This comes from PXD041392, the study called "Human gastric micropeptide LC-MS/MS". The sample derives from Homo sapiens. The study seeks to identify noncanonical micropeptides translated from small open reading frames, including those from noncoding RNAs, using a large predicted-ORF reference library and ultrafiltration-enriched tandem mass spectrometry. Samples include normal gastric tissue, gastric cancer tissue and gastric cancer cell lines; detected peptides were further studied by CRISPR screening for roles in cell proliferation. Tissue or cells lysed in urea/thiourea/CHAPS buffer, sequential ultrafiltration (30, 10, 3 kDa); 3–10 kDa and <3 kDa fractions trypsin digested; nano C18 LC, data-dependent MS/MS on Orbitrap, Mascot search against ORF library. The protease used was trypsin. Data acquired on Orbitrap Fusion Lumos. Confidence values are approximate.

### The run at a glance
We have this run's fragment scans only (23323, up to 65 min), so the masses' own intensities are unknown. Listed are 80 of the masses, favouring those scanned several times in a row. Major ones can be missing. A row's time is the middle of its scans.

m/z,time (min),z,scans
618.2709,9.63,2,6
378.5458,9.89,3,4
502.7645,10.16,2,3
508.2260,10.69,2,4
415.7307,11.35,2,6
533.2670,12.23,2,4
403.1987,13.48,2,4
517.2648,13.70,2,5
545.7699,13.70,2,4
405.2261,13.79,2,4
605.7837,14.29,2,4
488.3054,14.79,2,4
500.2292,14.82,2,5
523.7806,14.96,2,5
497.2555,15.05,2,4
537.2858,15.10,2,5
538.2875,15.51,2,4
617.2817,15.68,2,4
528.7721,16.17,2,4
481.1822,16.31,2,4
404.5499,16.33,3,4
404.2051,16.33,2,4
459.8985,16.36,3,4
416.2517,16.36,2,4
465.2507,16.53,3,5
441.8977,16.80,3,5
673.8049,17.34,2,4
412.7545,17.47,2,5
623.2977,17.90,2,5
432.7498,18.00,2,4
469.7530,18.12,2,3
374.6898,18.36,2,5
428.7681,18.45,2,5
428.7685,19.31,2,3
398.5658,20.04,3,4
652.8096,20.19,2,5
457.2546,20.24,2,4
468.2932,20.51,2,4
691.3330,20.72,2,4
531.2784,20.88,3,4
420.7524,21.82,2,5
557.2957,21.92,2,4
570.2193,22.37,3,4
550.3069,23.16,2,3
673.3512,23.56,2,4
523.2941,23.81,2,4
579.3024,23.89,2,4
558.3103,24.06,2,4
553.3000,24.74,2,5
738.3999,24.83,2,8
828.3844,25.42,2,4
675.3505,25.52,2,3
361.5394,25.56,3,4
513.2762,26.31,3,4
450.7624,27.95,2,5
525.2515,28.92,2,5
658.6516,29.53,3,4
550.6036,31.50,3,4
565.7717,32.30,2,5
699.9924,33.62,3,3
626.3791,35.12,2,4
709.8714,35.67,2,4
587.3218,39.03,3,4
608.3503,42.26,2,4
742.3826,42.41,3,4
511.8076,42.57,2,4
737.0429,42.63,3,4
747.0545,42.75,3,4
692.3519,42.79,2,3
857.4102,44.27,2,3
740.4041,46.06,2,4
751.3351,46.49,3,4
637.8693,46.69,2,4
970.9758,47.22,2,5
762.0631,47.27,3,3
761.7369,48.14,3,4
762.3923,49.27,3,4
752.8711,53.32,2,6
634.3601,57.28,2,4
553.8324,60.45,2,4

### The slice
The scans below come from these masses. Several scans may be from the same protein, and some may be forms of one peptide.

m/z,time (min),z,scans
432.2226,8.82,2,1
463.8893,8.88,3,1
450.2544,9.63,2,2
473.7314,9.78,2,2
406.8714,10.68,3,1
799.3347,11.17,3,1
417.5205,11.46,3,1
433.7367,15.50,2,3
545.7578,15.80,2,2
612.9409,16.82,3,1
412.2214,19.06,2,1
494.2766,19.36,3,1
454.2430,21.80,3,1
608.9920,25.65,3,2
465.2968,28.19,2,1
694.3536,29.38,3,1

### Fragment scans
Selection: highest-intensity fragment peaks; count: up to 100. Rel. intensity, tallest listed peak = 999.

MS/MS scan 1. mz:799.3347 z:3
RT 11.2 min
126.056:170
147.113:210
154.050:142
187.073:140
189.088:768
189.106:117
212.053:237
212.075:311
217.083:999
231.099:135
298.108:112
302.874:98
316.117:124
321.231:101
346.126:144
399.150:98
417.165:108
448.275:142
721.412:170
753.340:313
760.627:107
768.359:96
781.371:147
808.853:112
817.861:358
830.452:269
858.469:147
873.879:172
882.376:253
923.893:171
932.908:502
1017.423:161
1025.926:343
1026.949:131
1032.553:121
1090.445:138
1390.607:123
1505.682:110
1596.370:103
Assignment: SEEGETEEDDQDSSHSSVTTVK
Chance of being right: 0.90
Explained peaks:
147.11	y_1
187.07	internal EG
189.09	a_2
217.08	b_2
231.10	internal ET
316.12	internal EEG
346.13	b_3
417.17	internal EGET
448.28	y_4
721.41	y_7
753.34	y_14^2
808.85	y_15-H2O^2
817.86	y_15^2
858.47	y_8
873.88	y_16-NH3^2
882.38	y_16^2
923.89	y_17-H2O^2
932.91	y_17^2
1017.42	y_19-NH3^2
1025.93	y_19^2
1090.45	y_20^2
1505.68	y_14

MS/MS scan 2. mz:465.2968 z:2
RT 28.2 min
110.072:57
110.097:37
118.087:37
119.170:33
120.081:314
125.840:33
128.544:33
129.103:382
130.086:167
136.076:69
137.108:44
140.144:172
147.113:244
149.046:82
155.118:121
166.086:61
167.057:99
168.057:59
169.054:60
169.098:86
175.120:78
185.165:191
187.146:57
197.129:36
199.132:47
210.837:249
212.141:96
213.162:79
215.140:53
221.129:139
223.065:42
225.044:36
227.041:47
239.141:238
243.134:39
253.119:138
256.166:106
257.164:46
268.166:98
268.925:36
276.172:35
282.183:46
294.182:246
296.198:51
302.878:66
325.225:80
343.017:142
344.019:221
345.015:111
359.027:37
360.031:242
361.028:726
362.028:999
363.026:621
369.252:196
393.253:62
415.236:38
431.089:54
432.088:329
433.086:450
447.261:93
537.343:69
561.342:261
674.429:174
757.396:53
Assignment: [Delta:H(2)C(2)]-TKIPAVFK
Chance of being right: 0.85
Other possibilities: something unlisted - 0.15
Explained peaks:
120.08	imm F
129.10	y_1-H2O
130.09	y_1-NH3
147.11	y_1
239.14	b_2-NH3
256.17	b_2
268.17	internal PAV
276.17	y_2-H2O
282.18	internal IPA
294.18	y_2
369.25	b_3
393.25	y_3
415.24	internal PAVF
447.26	y_4-NH3
537.34	b_5
561.34	y_5
674.43	y_6

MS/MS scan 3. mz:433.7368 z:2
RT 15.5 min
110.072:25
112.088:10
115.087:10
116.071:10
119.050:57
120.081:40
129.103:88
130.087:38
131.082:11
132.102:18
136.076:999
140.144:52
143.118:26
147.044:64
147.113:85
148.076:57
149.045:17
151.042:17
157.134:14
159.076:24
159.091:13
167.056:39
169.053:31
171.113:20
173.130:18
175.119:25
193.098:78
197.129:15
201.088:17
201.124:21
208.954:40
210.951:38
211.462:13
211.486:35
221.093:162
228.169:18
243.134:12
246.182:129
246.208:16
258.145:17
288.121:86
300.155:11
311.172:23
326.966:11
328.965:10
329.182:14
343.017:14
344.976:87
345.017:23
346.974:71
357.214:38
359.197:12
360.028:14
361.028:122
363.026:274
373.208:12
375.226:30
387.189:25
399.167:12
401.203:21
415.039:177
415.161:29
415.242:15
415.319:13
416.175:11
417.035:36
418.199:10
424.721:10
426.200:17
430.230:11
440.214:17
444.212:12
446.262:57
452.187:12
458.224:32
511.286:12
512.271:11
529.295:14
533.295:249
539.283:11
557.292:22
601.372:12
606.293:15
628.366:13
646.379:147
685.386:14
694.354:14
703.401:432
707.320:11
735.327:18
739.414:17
Assignment: YGLSAEVK
Chance of being right: 0.99
Explained peaks:
129.10	y_1-H2O
130.09	y_1-NH3
131.08	internal SA-CO
136.08	imm Y
143.12	internal GL-CO
147.11	y_1
159.08	internal SA
171.11	internal GL
173.13	internal LS-CO
193.10	a_2
201.09	internal AE
201.12	internal LS
221.09	b_2
228.17	y_2-H2O
246.18	y_2
258.15	y_5-H2O^2
288.12	internal SAE
300.16	internal AEV
329.18	internal GLSA
357.21	y_3-H2O
375.23	y_3
387.19	internal SAEV
401.20	internal LSAE
446.26	y_4
533.30	y_5
628.37	y_6-H2O
646.38	y_6
685.39	y_7-H2O
703.40	y_7

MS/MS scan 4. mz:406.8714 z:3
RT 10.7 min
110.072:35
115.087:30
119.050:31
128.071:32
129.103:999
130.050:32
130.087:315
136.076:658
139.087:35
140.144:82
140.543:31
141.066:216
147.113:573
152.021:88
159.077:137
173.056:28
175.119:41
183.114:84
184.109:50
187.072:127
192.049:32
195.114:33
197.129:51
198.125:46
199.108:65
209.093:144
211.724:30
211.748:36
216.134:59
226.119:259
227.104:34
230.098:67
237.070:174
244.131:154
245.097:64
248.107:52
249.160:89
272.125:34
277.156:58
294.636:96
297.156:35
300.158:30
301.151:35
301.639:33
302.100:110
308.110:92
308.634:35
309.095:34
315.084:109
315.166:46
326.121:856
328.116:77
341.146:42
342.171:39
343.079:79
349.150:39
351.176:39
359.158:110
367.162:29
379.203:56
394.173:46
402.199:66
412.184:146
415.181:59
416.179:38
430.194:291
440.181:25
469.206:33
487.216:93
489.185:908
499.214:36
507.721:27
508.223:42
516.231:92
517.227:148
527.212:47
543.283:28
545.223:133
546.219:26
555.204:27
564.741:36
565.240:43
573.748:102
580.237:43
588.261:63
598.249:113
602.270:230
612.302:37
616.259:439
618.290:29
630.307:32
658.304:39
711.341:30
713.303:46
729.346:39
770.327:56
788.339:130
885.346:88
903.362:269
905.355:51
Assignment: GEKGDEGPMGLK at M+1
Chance of being right: 0.30
Other possibilities: something unlisted - 0.70
Explained peaks:
129.10	y_1-H2O
130.09	y_1-NH3
147.11	y_1
159.08	a_2
187.07	b_2
297.16	b_3-H2O
308.63	b_6^2
315.17	b_3
469.21	b_5-H2O
487.22	b_5
588.26	a_6
598.25	b_6-H2O
616.26	b_6
770.33	b_8

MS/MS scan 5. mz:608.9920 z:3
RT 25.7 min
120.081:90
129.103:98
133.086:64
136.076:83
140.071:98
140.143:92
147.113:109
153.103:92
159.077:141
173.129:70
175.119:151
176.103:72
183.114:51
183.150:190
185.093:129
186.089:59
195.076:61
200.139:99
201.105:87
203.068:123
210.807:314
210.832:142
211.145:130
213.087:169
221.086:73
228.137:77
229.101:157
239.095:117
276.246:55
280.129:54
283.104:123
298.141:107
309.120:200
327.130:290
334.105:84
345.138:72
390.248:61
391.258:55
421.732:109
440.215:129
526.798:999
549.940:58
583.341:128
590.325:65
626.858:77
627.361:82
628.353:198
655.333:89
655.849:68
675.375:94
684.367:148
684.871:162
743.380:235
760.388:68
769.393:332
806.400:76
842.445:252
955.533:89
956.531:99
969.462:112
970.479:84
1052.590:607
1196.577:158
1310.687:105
Assignment: ETNLDSLPLVDTHSKR
Chance of being right: 0.99
Explained peaks:
175.12	y_1
183.15	internal LP-CO
203.07	internal DS
211.15	internal LP
213.09	b_2-H2O
327.13	b_3-H2O
345.14	b_3
390.25	y_3
421.73	y_7^2
440.22	b_4-H2O
526.80	y_9^2
583.34	y_10^2
626.86	y_11^2
627.36	y_11^2 13C
628.35	y_5
675.38	y_12-H2O^2
684.37	y_12^2
684.87	y_12^2 13C
743.38	y_6
842.45	y_7
955.53	y_8
956.53	y_8 13C
1052.59	y_9

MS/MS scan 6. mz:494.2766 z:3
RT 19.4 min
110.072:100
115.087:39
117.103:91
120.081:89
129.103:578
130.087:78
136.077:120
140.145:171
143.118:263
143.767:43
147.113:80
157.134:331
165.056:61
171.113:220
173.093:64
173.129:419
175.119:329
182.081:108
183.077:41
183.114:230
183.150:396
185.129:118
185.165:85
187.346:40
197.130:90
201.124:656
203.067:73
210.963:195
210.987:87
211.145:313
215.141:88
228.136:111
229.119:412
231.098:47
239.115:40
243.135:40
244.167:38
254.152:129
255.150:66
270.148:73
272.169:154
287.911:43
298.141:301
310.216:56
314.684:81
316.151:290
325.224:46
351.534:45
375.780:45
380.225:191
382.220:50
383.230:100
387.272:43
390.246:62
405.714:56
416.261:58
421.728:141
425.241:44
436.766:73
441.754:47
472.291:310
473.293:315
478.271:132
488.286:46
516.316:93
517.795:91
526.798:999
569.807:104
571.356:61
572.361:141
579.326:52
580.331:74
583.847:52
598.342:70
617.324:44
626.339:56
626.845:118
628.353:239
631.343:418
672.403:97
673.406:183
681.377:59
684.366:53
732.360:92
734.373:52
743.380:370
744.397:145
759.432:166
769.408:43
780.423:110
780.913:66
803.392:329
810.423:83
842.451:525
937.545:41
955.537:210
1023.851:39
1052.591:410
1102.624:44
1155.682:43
Relative to scan 5, this peptide measures about 344.15 Da lighter. Shared peaks include that scan's y_5, y_6, y_7, y_7^2, y_8, y_9, y_9^2 and y_12^2.
Assignment: LDSLPLVDTHSKR
Chance of being right: 0.99
Explained peaks:
110.07	imm H
175.12	y_1
201.12	a_2
229.12	b_2
255.15	y_4-H2O^2
298.14	b_3-H2O
310.22	internal PLV
314.68	y_5^2
316.15	b_3
390.25	y_3
421.73	y_7^2
425.24	internal PLVD
478.27	y_8^2
517.80	y_9-H2O^2
526.80	y_9^2
628.35	y_5
684.37	y_12^2
743.38	y_6
842.45	y_7
955.54	y_8
1052.59	y_9

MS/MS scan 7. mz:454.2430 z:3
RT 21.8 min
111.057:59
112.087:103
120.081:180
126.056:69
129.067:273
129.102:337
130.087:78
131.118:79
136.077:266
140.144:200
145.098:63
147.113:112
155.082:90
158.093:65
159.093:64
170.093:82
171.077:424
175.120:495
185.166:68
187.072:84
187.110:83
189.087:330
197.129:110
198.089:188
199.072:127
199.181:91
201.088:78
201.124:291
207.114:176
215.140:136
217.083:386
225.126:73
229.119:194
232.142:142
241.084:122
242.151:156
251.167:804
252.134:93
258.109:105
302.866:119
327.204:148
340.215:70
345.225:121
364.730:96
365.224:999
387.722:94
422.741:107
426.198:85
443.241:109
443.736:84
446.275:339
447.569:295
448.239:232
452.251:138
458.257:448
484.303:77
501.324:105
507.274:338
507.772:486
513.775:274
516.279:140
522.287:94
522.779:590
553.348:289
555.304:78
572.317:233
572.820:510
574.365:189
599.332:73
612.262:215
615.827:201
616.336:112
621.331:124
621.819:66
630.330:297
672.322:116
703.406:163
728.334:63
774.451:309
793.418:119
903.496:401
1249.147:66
Assignment: TDLQEAEKTIGR
Chance of being right: 0.99
Explained peaks:
112.09	imm R-NH3
158.09	y_1-NH3
175.12	y_1
189.09	a_2
199.07	b_2-H2O
217.08	b_2
232.14	y_2
345.23	y_3
387.72	y_7^2
443.24	y_8-H2O^2
443.74	y_8-NH3^2
446.28	y_4
448.24	parent-H2O^3
452.25	y_8^2
507.27	y_9-H2O^2
507.77	y_9-NH3^2
516.28	y_9^2
572.82	y_10^2
574.37	y_5
621.33	y_11-H2O^2
621.82	y_11-NH3^2
630.33	y_11^2
703.41	y_6
774.45	y_7
903.50	y_8

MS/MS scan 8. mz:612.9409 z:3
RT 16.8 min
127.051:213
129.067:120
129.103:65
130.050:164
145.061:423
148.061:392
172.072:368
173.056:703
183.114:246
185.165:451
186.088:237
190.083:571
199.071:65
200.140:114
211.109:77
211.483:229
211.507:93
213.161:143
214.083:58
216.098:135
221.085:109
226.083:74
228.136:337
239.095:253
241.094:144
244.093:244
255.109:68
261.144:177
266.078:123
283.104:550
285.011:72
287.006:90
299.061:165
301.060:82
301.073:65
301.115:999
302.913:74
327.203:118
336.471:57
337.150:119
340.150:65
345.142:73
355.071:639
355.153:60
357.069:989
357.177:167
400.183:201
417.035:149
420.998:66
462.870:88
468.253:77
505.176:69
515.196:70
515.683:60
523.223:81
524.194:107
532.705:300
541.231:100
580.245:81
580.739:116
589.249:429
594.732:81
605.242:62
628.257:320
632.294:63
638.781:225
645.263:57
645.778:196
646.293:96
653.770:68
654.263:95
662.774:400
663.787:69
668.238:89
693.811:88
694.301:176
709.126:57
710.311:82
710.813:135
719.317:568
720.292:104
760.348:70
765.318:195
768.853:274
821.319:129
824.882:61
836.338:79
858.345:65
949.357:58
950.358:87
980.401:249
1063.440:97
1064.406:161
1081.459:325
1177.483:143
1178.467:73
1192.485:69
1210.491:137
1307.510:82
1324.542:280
Assignment: DGQVINETSQHHDDLE
Chance of being right: 0.99
Explained peaks:
130.05	y_1-H2O
145.06	a_2
148.06	y_1
173.06	b_2
261.14	y_2
283.10	b_3-H2O
301.12	b_3
327.20	internal VIN
345.14	internal NET
357.18	internal INE
400.18	b_4
541.23	y_9^2
628.26	y_5
653.77	y_11-H2O^2
654.26	y_11-NH3^2
662.77	y_11^2
710.31	y_12-H2O^2
710.81	y_12-NH3^2
719.32	y_12^2
760.35	y_13-NH3^2
765.32	y_6
768.85	y_13^2
980.40	y_8
1063.44	y_9-H2O
1081.46	y_9
1192.49	y_10-H2O
1210.49	y_10
1307.51	y_11-NH3
1324.54	y_11

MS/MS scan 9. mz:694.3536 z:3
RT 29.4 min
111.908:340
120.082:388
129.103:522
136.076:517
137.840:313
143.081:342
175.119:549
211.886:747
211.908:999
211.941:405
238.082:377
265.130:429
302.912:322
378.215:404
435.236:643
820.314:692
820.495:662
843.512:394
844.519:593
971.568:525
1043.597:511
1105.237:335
Assignment: no confident match

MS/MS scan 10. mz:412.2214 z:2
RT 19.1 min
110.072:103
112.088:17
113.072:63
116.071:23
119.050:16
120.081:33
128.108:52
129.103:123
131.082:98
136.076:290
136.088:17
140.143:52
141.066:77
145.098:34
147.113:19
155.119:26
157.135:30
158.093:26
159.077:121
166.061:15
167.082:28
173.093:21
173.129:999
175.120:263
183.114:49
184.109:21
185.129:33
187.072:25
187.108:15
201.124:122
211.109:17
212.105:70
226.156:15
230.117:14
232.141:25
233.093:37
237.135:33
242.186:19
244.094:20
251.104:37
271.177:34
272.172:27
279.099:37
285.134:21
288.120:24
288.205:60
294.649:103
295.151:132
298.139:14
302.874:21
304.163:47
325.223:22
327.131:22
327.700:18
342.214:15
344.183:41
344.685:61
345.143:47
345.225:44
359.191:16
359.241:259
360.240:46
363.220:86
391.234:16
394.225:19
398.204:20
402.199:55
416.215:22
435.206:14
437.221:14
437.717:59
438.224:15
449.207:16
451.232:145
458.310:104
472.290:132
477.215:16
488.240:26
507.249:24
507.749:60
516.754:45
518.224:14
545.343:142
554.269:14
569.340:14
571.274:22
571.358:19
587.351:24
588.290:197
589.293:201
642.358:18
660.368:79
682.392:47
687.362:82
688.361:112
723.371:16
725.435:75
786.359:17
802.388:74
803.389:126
Assignment: YDSLLGR
Chance of being right: 0.98
Explained peaks:
112.09	imm R-NH3
136.08	imm Y
158.09	y_1-NH3
175.12	y_1
232.14	y_2
251.10	a_2
279.10	b_2
345.23	y_3
458.31	y_4
545.34	y_5
642.36	y_6-H2O
660.37	y_6

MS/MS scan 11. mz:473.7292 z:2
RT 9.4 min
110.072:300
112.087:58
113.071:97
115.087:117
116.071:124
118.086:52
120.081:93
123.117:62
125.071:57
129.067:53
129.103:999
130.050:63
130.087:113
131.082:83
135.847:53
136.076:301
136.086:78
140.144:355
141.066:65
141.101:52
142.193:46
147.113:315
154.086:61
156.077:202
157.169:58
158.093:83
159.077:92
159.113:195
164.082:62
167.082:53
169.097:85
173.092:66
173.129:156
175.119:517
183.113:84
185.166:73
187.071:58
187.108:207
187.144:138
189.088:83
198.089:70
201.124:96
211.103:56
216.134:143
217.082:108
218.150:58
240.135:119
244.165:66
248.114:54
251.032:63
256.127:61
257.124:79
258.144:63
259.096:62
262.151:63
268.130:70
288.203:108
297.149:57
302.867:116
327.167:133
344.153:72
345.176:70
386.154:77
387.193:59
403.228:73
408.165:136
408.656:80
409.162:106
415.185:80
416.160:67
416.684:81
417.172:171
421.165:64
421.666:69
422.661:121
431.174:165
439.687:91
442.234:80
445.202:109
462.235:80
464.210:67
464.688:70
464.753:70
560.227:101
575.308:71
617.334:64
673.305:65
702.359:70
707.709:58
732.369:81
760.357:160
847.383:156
Assignment: VSSLDTSTH
Chance of being right: 0.99
Explained peaks:
110.07	imm H
156.08	y_1
159.11	a_2
169.10	b_2-H2O
187.11	b_2
256.13	b_3-H2O
257.12	y_2
344.15	y_3
415.19	y_8-H2O^2
445.20	y_4
560.23	y_5
673.31	y_6
760.36	y_7
847.38	y_8

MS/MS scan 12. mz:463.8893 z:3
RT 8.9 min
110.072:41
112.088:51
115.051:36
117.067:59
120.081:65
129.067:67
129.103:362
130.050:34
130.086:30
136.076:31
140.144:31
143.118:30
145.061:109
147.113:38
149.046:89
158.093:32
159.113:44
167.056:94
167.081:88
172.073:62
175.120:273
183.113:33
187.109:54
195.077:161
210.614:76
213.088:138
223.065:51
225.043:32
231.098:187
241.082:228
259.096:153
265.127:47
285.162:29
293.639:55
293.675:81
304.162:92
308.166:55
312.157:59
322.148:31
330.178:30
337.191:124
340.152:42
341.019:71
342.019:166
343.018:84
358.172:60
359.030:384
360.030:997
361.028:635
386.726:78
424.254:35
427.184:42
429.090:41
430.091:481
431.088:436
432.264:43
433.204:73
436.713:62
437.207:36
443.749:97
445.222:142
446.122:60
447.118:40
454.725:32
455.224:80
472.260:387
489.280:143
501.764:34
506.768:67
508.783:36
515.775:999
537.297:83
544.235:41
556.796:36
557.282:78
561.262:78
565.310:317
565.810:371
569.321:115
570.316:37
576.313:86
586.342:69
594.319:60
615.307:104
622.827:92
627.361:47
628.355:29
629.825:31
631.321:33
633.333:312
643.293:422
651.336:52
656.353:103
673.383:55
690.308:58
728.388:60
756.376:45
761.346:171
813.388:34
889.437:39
Assignment: EEEIKAEQEER
Chance of being right: 0.90
Explained peaks:
112.09	imm R-NH3
158.09	y_1-NH3
175.12	y_1
231.10	a_2
241.08	b_2-H2O
259.10	b_2
304.16	y_2
433.20	y_3
436.71	y_7-NH3^2
445.22	y_7^2
501.76	y_8^2
544.24	y_4-NH3
557.28	y_9-H2O^2
561.26	y_4
690.31	y_5
761.35	y_6
889.44	y_7

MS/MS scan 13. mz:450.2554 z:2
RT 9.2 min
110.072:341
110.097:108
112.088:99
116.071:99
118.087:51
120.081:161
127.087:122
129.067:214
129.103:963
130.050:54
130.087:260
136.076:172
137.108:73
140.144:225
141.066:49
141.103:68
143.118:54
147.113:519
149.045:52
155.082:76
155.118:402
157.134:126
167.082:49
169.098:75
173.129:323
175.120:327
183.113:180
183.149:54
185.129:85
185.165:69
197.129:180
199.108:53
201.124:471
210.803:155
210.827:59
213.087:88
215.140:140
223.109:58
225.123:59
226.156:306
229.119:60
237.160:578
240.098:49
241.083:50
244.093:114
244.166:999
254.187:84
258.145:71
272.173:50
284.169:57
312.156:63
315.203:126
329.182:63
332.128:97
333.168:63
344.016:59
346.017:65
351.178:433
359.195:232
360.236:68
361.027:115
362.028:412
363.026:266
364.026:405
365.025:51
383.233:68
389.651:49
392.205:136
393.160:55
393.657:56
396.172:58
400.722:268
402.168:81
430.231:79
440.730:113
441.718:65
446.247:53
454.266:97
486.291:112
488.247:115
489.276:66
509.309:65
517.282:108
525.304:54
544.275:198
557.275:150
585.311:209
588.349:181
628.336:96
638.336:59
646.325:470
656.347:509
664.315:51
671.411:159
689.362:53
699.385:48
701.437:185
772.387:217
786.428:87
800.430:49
Assignment: no reliable match

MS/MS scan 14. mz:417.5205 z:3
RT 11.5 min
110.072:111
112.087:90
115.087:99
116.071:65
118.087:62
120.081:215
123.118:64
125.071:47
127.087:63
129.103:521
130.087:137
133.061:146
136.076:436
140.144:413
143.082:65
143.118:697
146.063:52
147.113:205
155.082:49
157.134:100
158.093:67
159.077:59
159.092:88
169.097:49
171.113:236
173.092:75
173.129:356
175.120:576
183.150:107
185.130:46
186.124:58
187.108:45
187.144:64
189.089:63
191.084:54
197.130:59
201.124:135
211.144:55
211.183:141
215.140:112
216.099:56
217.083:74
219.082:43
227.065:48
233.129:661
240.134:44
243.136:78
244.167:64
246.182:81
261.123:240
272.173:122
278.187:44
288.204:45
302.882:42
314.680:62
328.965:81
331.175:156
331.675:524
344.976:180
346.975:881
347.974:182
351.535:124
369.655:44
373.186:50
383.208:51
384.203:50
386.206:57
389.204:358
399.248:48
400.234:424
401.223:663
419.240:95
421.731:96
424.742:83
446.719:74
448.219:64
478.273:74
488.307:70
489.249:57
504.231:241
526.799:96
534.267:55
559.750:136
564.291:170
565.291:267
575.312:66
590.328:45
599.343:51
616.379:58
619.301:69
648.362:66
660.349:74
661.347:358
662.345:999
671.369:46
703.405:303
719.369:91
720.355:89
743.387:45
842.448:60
Assignment: DQDDSRDFPR
Chance of being right: 0.90
Explained peaks:
112.09	imm R-NH3
120.08	imm F
158.09	y_1-NH3
175.12	y_1
216.10	a_2
227.07	b_2-NH3
272.17	y_2
389.20	y_6^2
419.24	y_3
446.72	y_7^2
504.23	y_8^2
534.27	y_4
559.75	y_9-NH3^2

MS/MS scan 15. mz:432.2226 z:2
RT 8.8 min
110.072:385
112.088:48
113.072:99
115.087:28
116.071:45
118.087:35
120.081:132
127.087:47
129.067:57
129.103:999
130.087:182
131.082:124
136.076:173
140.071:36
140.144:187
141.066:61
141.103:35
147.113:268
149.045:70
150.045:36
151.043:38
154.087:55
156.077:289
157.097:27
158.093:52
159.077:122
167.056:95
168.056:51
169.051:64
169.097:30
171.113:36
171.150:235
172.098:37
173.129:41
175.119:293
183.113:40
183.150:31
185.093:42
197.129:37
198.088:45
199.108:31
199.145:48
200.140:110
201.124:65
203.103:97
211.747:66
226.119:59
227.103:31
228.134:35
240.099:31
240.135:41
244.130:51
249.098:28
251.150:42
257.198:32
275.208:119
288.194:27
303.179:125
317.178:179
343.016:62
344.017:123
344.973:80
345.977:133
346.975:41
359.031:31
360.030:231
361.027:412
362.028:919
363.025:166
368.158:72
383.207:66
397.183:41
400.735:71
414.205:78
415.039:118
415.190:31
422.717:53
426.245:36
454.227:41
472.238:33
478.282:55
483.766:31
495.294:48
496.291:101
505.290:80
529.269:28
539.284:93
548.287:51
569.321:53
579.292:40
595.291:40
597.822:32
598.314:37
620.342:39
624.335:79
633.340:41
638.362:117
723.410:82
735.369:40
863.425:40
Assignment: TEHINIH
Chance of being right: 0.65
Other possibilities: something unlisted - 0.35
Explained peaks:
110.07	imm H
156.08	y_1
203.10	a_2
240.14	y_4-NH3^2
251.15	y_2-H2O
317.18	y_5^2
368.16	b_3
383.21	y_3
478.28	y_4-H2O
496.29	y_4
595.29	b_5

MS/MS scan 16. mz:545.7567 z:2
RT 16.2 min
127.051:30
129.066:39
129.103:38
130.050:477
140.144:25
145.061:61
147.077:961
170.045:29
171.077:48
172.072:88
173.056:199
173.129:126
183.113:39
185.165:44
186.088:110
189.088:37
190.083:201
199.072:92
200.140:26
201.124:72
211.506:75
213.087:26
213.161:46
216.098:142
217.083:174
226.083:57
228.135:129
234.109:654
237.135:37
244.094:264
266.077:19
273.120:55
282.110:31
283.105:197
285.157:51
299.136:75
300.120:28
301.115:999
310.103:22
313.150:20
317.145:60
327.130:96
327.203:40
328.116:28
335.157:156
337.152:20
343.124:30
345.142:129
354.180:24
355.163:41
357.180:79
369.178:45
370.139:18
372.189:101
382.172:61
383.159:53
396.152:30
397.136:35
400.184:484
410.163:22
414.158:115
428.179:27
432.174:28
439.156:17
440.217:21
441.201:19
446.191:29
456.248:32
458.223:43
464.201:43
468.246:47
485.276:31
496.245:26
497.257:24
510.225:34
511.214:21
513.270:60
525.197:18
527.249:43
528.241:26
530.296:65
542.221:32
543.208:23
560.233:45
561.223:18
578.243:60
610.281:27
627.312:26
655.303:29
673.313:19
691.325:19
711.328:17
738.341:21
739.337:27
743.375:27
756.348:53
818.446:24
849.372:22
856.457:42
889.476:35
Compared with scan 8, the neutral mass is about 746.30 Da lighter. Shared peaks include that scan's b_2, b_3 and b_4. Shifted by that mass: scan 8's y_9 to 335.16 (y_3 here), y_10 to 464.20 (y_4 here), y_11 to 578.24 (y_5 here).
Assignment: DGQVINETSQ
Chance of being right: 0.99
Explained peaks:
129.07	y_1-H2O
130.05	y_1-NH3
145.06	a_2
147.08	y_1
171.08	internal TS-H2O
173.06	b_2
185.17	internal VI-CO
186.09	internal GQ
189.09	internal TS
200.14	internal QV-CO
213.16	internal VI
216.10	y_2-H2O
217.08	y_2-NH3
226.08	internal NE-H2O
228.14	internal QV
234.11	y_2
244.09	internal NE
273.12	a_3
283.11	b_3-H2O
285.16	internal GQV
301.12	b_3
317.15	y_3-H2O
327.13	internal NET-H2O
327.20	internal VIN
335.16	y_3
345.14	internal NET
357.18	internal INE
372.19	a_4
382.17	b_4-H2O
383.16	b_4-NH3
400.18	b_4
432.17	internal NETS
446.19	y_4-H2O
456.25	internal VINE
458.22	internal INET
464.20	y_4
485.28	a_5
496.25	b_5-NH3
513.27	b_5
560.23	y_5-H2O
578.24	y_5
610.28	b_6-NH3
627.31	b_6
673.31	y_6-H2O
691.33	y_6
738.34	b_7-H2O
756.35	b_7

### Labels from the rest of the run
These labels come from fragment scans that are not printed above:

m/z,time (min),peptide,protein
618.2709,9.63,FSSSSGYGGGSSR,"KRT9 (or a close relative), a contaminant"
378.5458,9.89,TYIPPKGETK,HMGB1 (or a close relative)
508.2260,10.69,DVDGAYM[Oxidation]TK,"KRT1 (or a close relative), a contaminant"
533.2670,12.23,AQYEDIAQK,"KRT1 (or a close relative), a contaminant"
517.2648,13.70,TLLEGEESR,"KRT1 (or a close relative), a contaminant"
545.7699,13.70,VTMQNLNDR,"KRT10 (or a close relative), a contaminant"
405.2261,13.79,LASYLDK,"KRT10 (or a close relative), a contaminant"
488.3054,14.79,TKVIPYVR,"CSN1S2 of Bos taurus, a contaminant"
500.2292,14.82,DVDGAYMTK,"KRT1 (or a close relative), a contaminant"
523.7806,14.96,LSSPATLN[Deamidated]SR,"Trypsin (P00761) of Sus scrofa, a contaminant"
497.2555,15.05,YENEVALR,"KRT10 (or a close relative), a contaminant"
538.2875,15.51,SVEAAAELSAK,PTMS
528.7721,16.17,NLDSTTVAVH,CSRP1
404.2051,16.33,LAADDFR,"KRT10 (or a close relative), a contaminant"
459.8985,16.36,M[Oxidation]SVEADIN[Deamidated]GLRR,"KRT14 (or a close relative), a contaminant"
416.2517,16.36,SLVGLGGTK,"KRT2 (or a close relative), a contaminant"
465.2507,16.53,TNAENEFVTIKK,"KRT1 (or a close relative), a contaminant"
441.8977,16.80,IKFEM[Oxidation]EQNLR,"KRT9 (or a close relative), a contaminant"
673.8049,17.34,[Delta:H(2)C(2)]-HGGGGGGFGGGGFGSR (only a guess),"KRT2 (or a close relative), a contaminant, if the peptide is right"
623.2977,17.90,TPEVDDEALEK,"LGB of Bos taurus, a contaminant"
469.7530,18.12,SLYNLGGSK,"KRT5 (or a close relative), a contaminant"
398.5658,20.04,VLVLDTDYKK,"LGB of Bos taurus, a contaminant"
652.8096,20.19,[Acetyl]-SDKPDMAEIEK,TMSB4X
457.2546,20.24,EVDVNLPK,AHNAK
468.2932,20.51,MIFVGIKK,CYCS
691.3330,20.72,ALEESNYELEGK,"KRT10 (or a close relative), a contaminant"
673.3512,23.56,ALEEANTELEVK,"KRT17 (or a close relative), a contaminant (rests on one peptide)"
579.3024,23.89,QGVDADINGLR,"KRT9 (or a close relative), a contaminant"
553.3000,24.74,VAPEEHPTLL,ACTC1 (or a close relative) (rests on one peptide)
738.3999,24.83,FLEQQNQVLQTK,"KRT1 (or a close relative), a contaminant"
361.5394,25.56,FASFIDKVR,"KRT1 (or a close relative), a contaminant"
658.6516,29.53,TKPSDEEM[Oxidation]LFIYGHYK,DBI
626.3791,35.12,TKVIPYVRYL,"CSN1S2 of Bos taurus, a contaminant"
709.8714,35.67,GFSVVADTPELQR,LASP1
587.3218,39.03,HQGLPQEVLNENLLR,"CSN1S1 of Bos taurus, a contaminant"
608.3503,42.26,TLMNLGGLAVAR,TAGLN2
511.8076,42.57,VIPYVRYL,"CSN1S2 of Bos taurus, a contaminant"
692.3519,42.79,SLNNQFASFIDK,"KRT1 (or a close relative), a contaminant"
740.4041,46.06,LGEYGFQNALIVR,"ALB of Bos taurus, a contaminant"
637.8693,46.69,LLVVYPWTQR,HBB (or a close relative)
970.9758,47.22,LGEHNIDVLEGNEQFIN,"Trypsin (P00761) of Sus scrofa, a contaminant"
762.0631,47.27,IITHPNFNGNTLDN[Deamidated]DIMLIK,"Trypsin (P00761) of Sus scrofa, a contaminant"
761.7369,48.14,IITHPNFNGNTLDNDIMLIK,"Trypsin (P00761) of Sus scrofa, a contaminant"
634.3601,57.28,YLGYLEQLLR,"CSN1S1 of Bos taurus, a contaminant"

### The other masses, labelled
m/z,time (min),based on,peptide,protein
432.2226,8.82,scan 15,TEHINIH (uncertain),"HCLS1, if the peptide is right"
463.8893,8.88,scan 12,EEEIKAEQEER,EFHD2
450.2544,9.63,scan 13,unknown,-
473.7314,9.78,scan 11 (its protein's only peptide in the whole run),VSSLDTSTH,DDX50 (rests on one peptide)
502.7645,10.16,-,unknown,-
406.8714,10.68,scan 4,GEKGDEGPMGLK at M+1 (only a guess),-
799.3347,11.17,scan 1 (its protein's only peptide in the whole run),SEEGETEEDDQDSSHSSVTTVK,TOR1AIP1 (rests on one peptide)
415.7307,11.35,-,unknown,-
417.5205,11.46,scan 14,DQDDSRDFPR,LSR
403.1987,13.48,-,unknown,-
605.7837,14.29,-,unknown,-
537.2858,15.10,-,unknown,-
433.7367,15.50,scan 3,YGLSAEVK,CNN1 (or a close relative)
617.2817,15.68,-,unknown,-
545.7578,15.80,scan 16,DGQVINETSQ,VIM
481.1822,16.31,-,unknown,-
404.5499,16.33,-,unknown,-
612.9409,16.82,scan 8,DGQVINETSQHHDDLE,VIM
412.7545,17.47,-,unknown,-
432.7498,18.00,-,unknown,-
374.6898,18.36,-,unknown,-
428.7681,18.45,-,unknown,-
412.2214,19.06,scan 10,YDSLLGR,PPP1R12A
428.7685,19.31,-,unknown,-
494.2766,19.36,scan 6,LDSLPLVDTHSKR,VIM
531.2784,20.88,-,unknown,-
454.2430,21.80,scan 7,TDLQEAEKTIGR,PPP1R12A
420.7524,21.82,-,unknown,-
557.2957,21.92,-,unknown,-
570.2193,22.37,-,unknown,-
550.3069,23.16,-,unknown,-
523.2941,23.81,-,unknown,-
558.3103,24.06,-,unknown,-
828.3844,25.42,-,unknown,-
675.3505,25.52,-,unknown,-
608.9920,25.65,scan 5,ETNLDSLPLVDTHSKR,VIM
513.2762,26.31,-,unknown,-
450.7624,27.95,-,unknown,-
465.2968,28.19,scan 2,[Delta:H(2)C(2)]-TKIPAVFK,"LGB of Bos taurus, a contaminant"
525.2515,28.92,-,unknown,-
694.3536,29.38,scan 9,unknown,-
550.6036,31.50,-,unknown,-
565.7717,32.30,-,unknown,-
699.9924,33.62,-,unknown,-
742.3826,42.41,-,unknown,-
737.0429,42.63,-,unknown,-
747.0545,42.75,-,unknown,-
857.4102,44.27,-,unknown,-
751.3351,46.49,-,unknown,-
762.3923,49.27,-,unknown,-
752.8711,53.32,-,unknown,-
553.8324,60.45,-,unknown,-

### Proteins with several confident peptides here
- Scans 5, 6, 8 and 16: 4 peptides of Vimentin (VIM, P08670). These scans cover residues 425-440 and 451-466 of its 466 residues.
- Scans 7 and 10: 2 peptides of Protein phosphatase 1 regulatory subunit 12A (PPP1R12A, O14974). These scans cover residues 702-713 and 901-907 of its 1030 residues.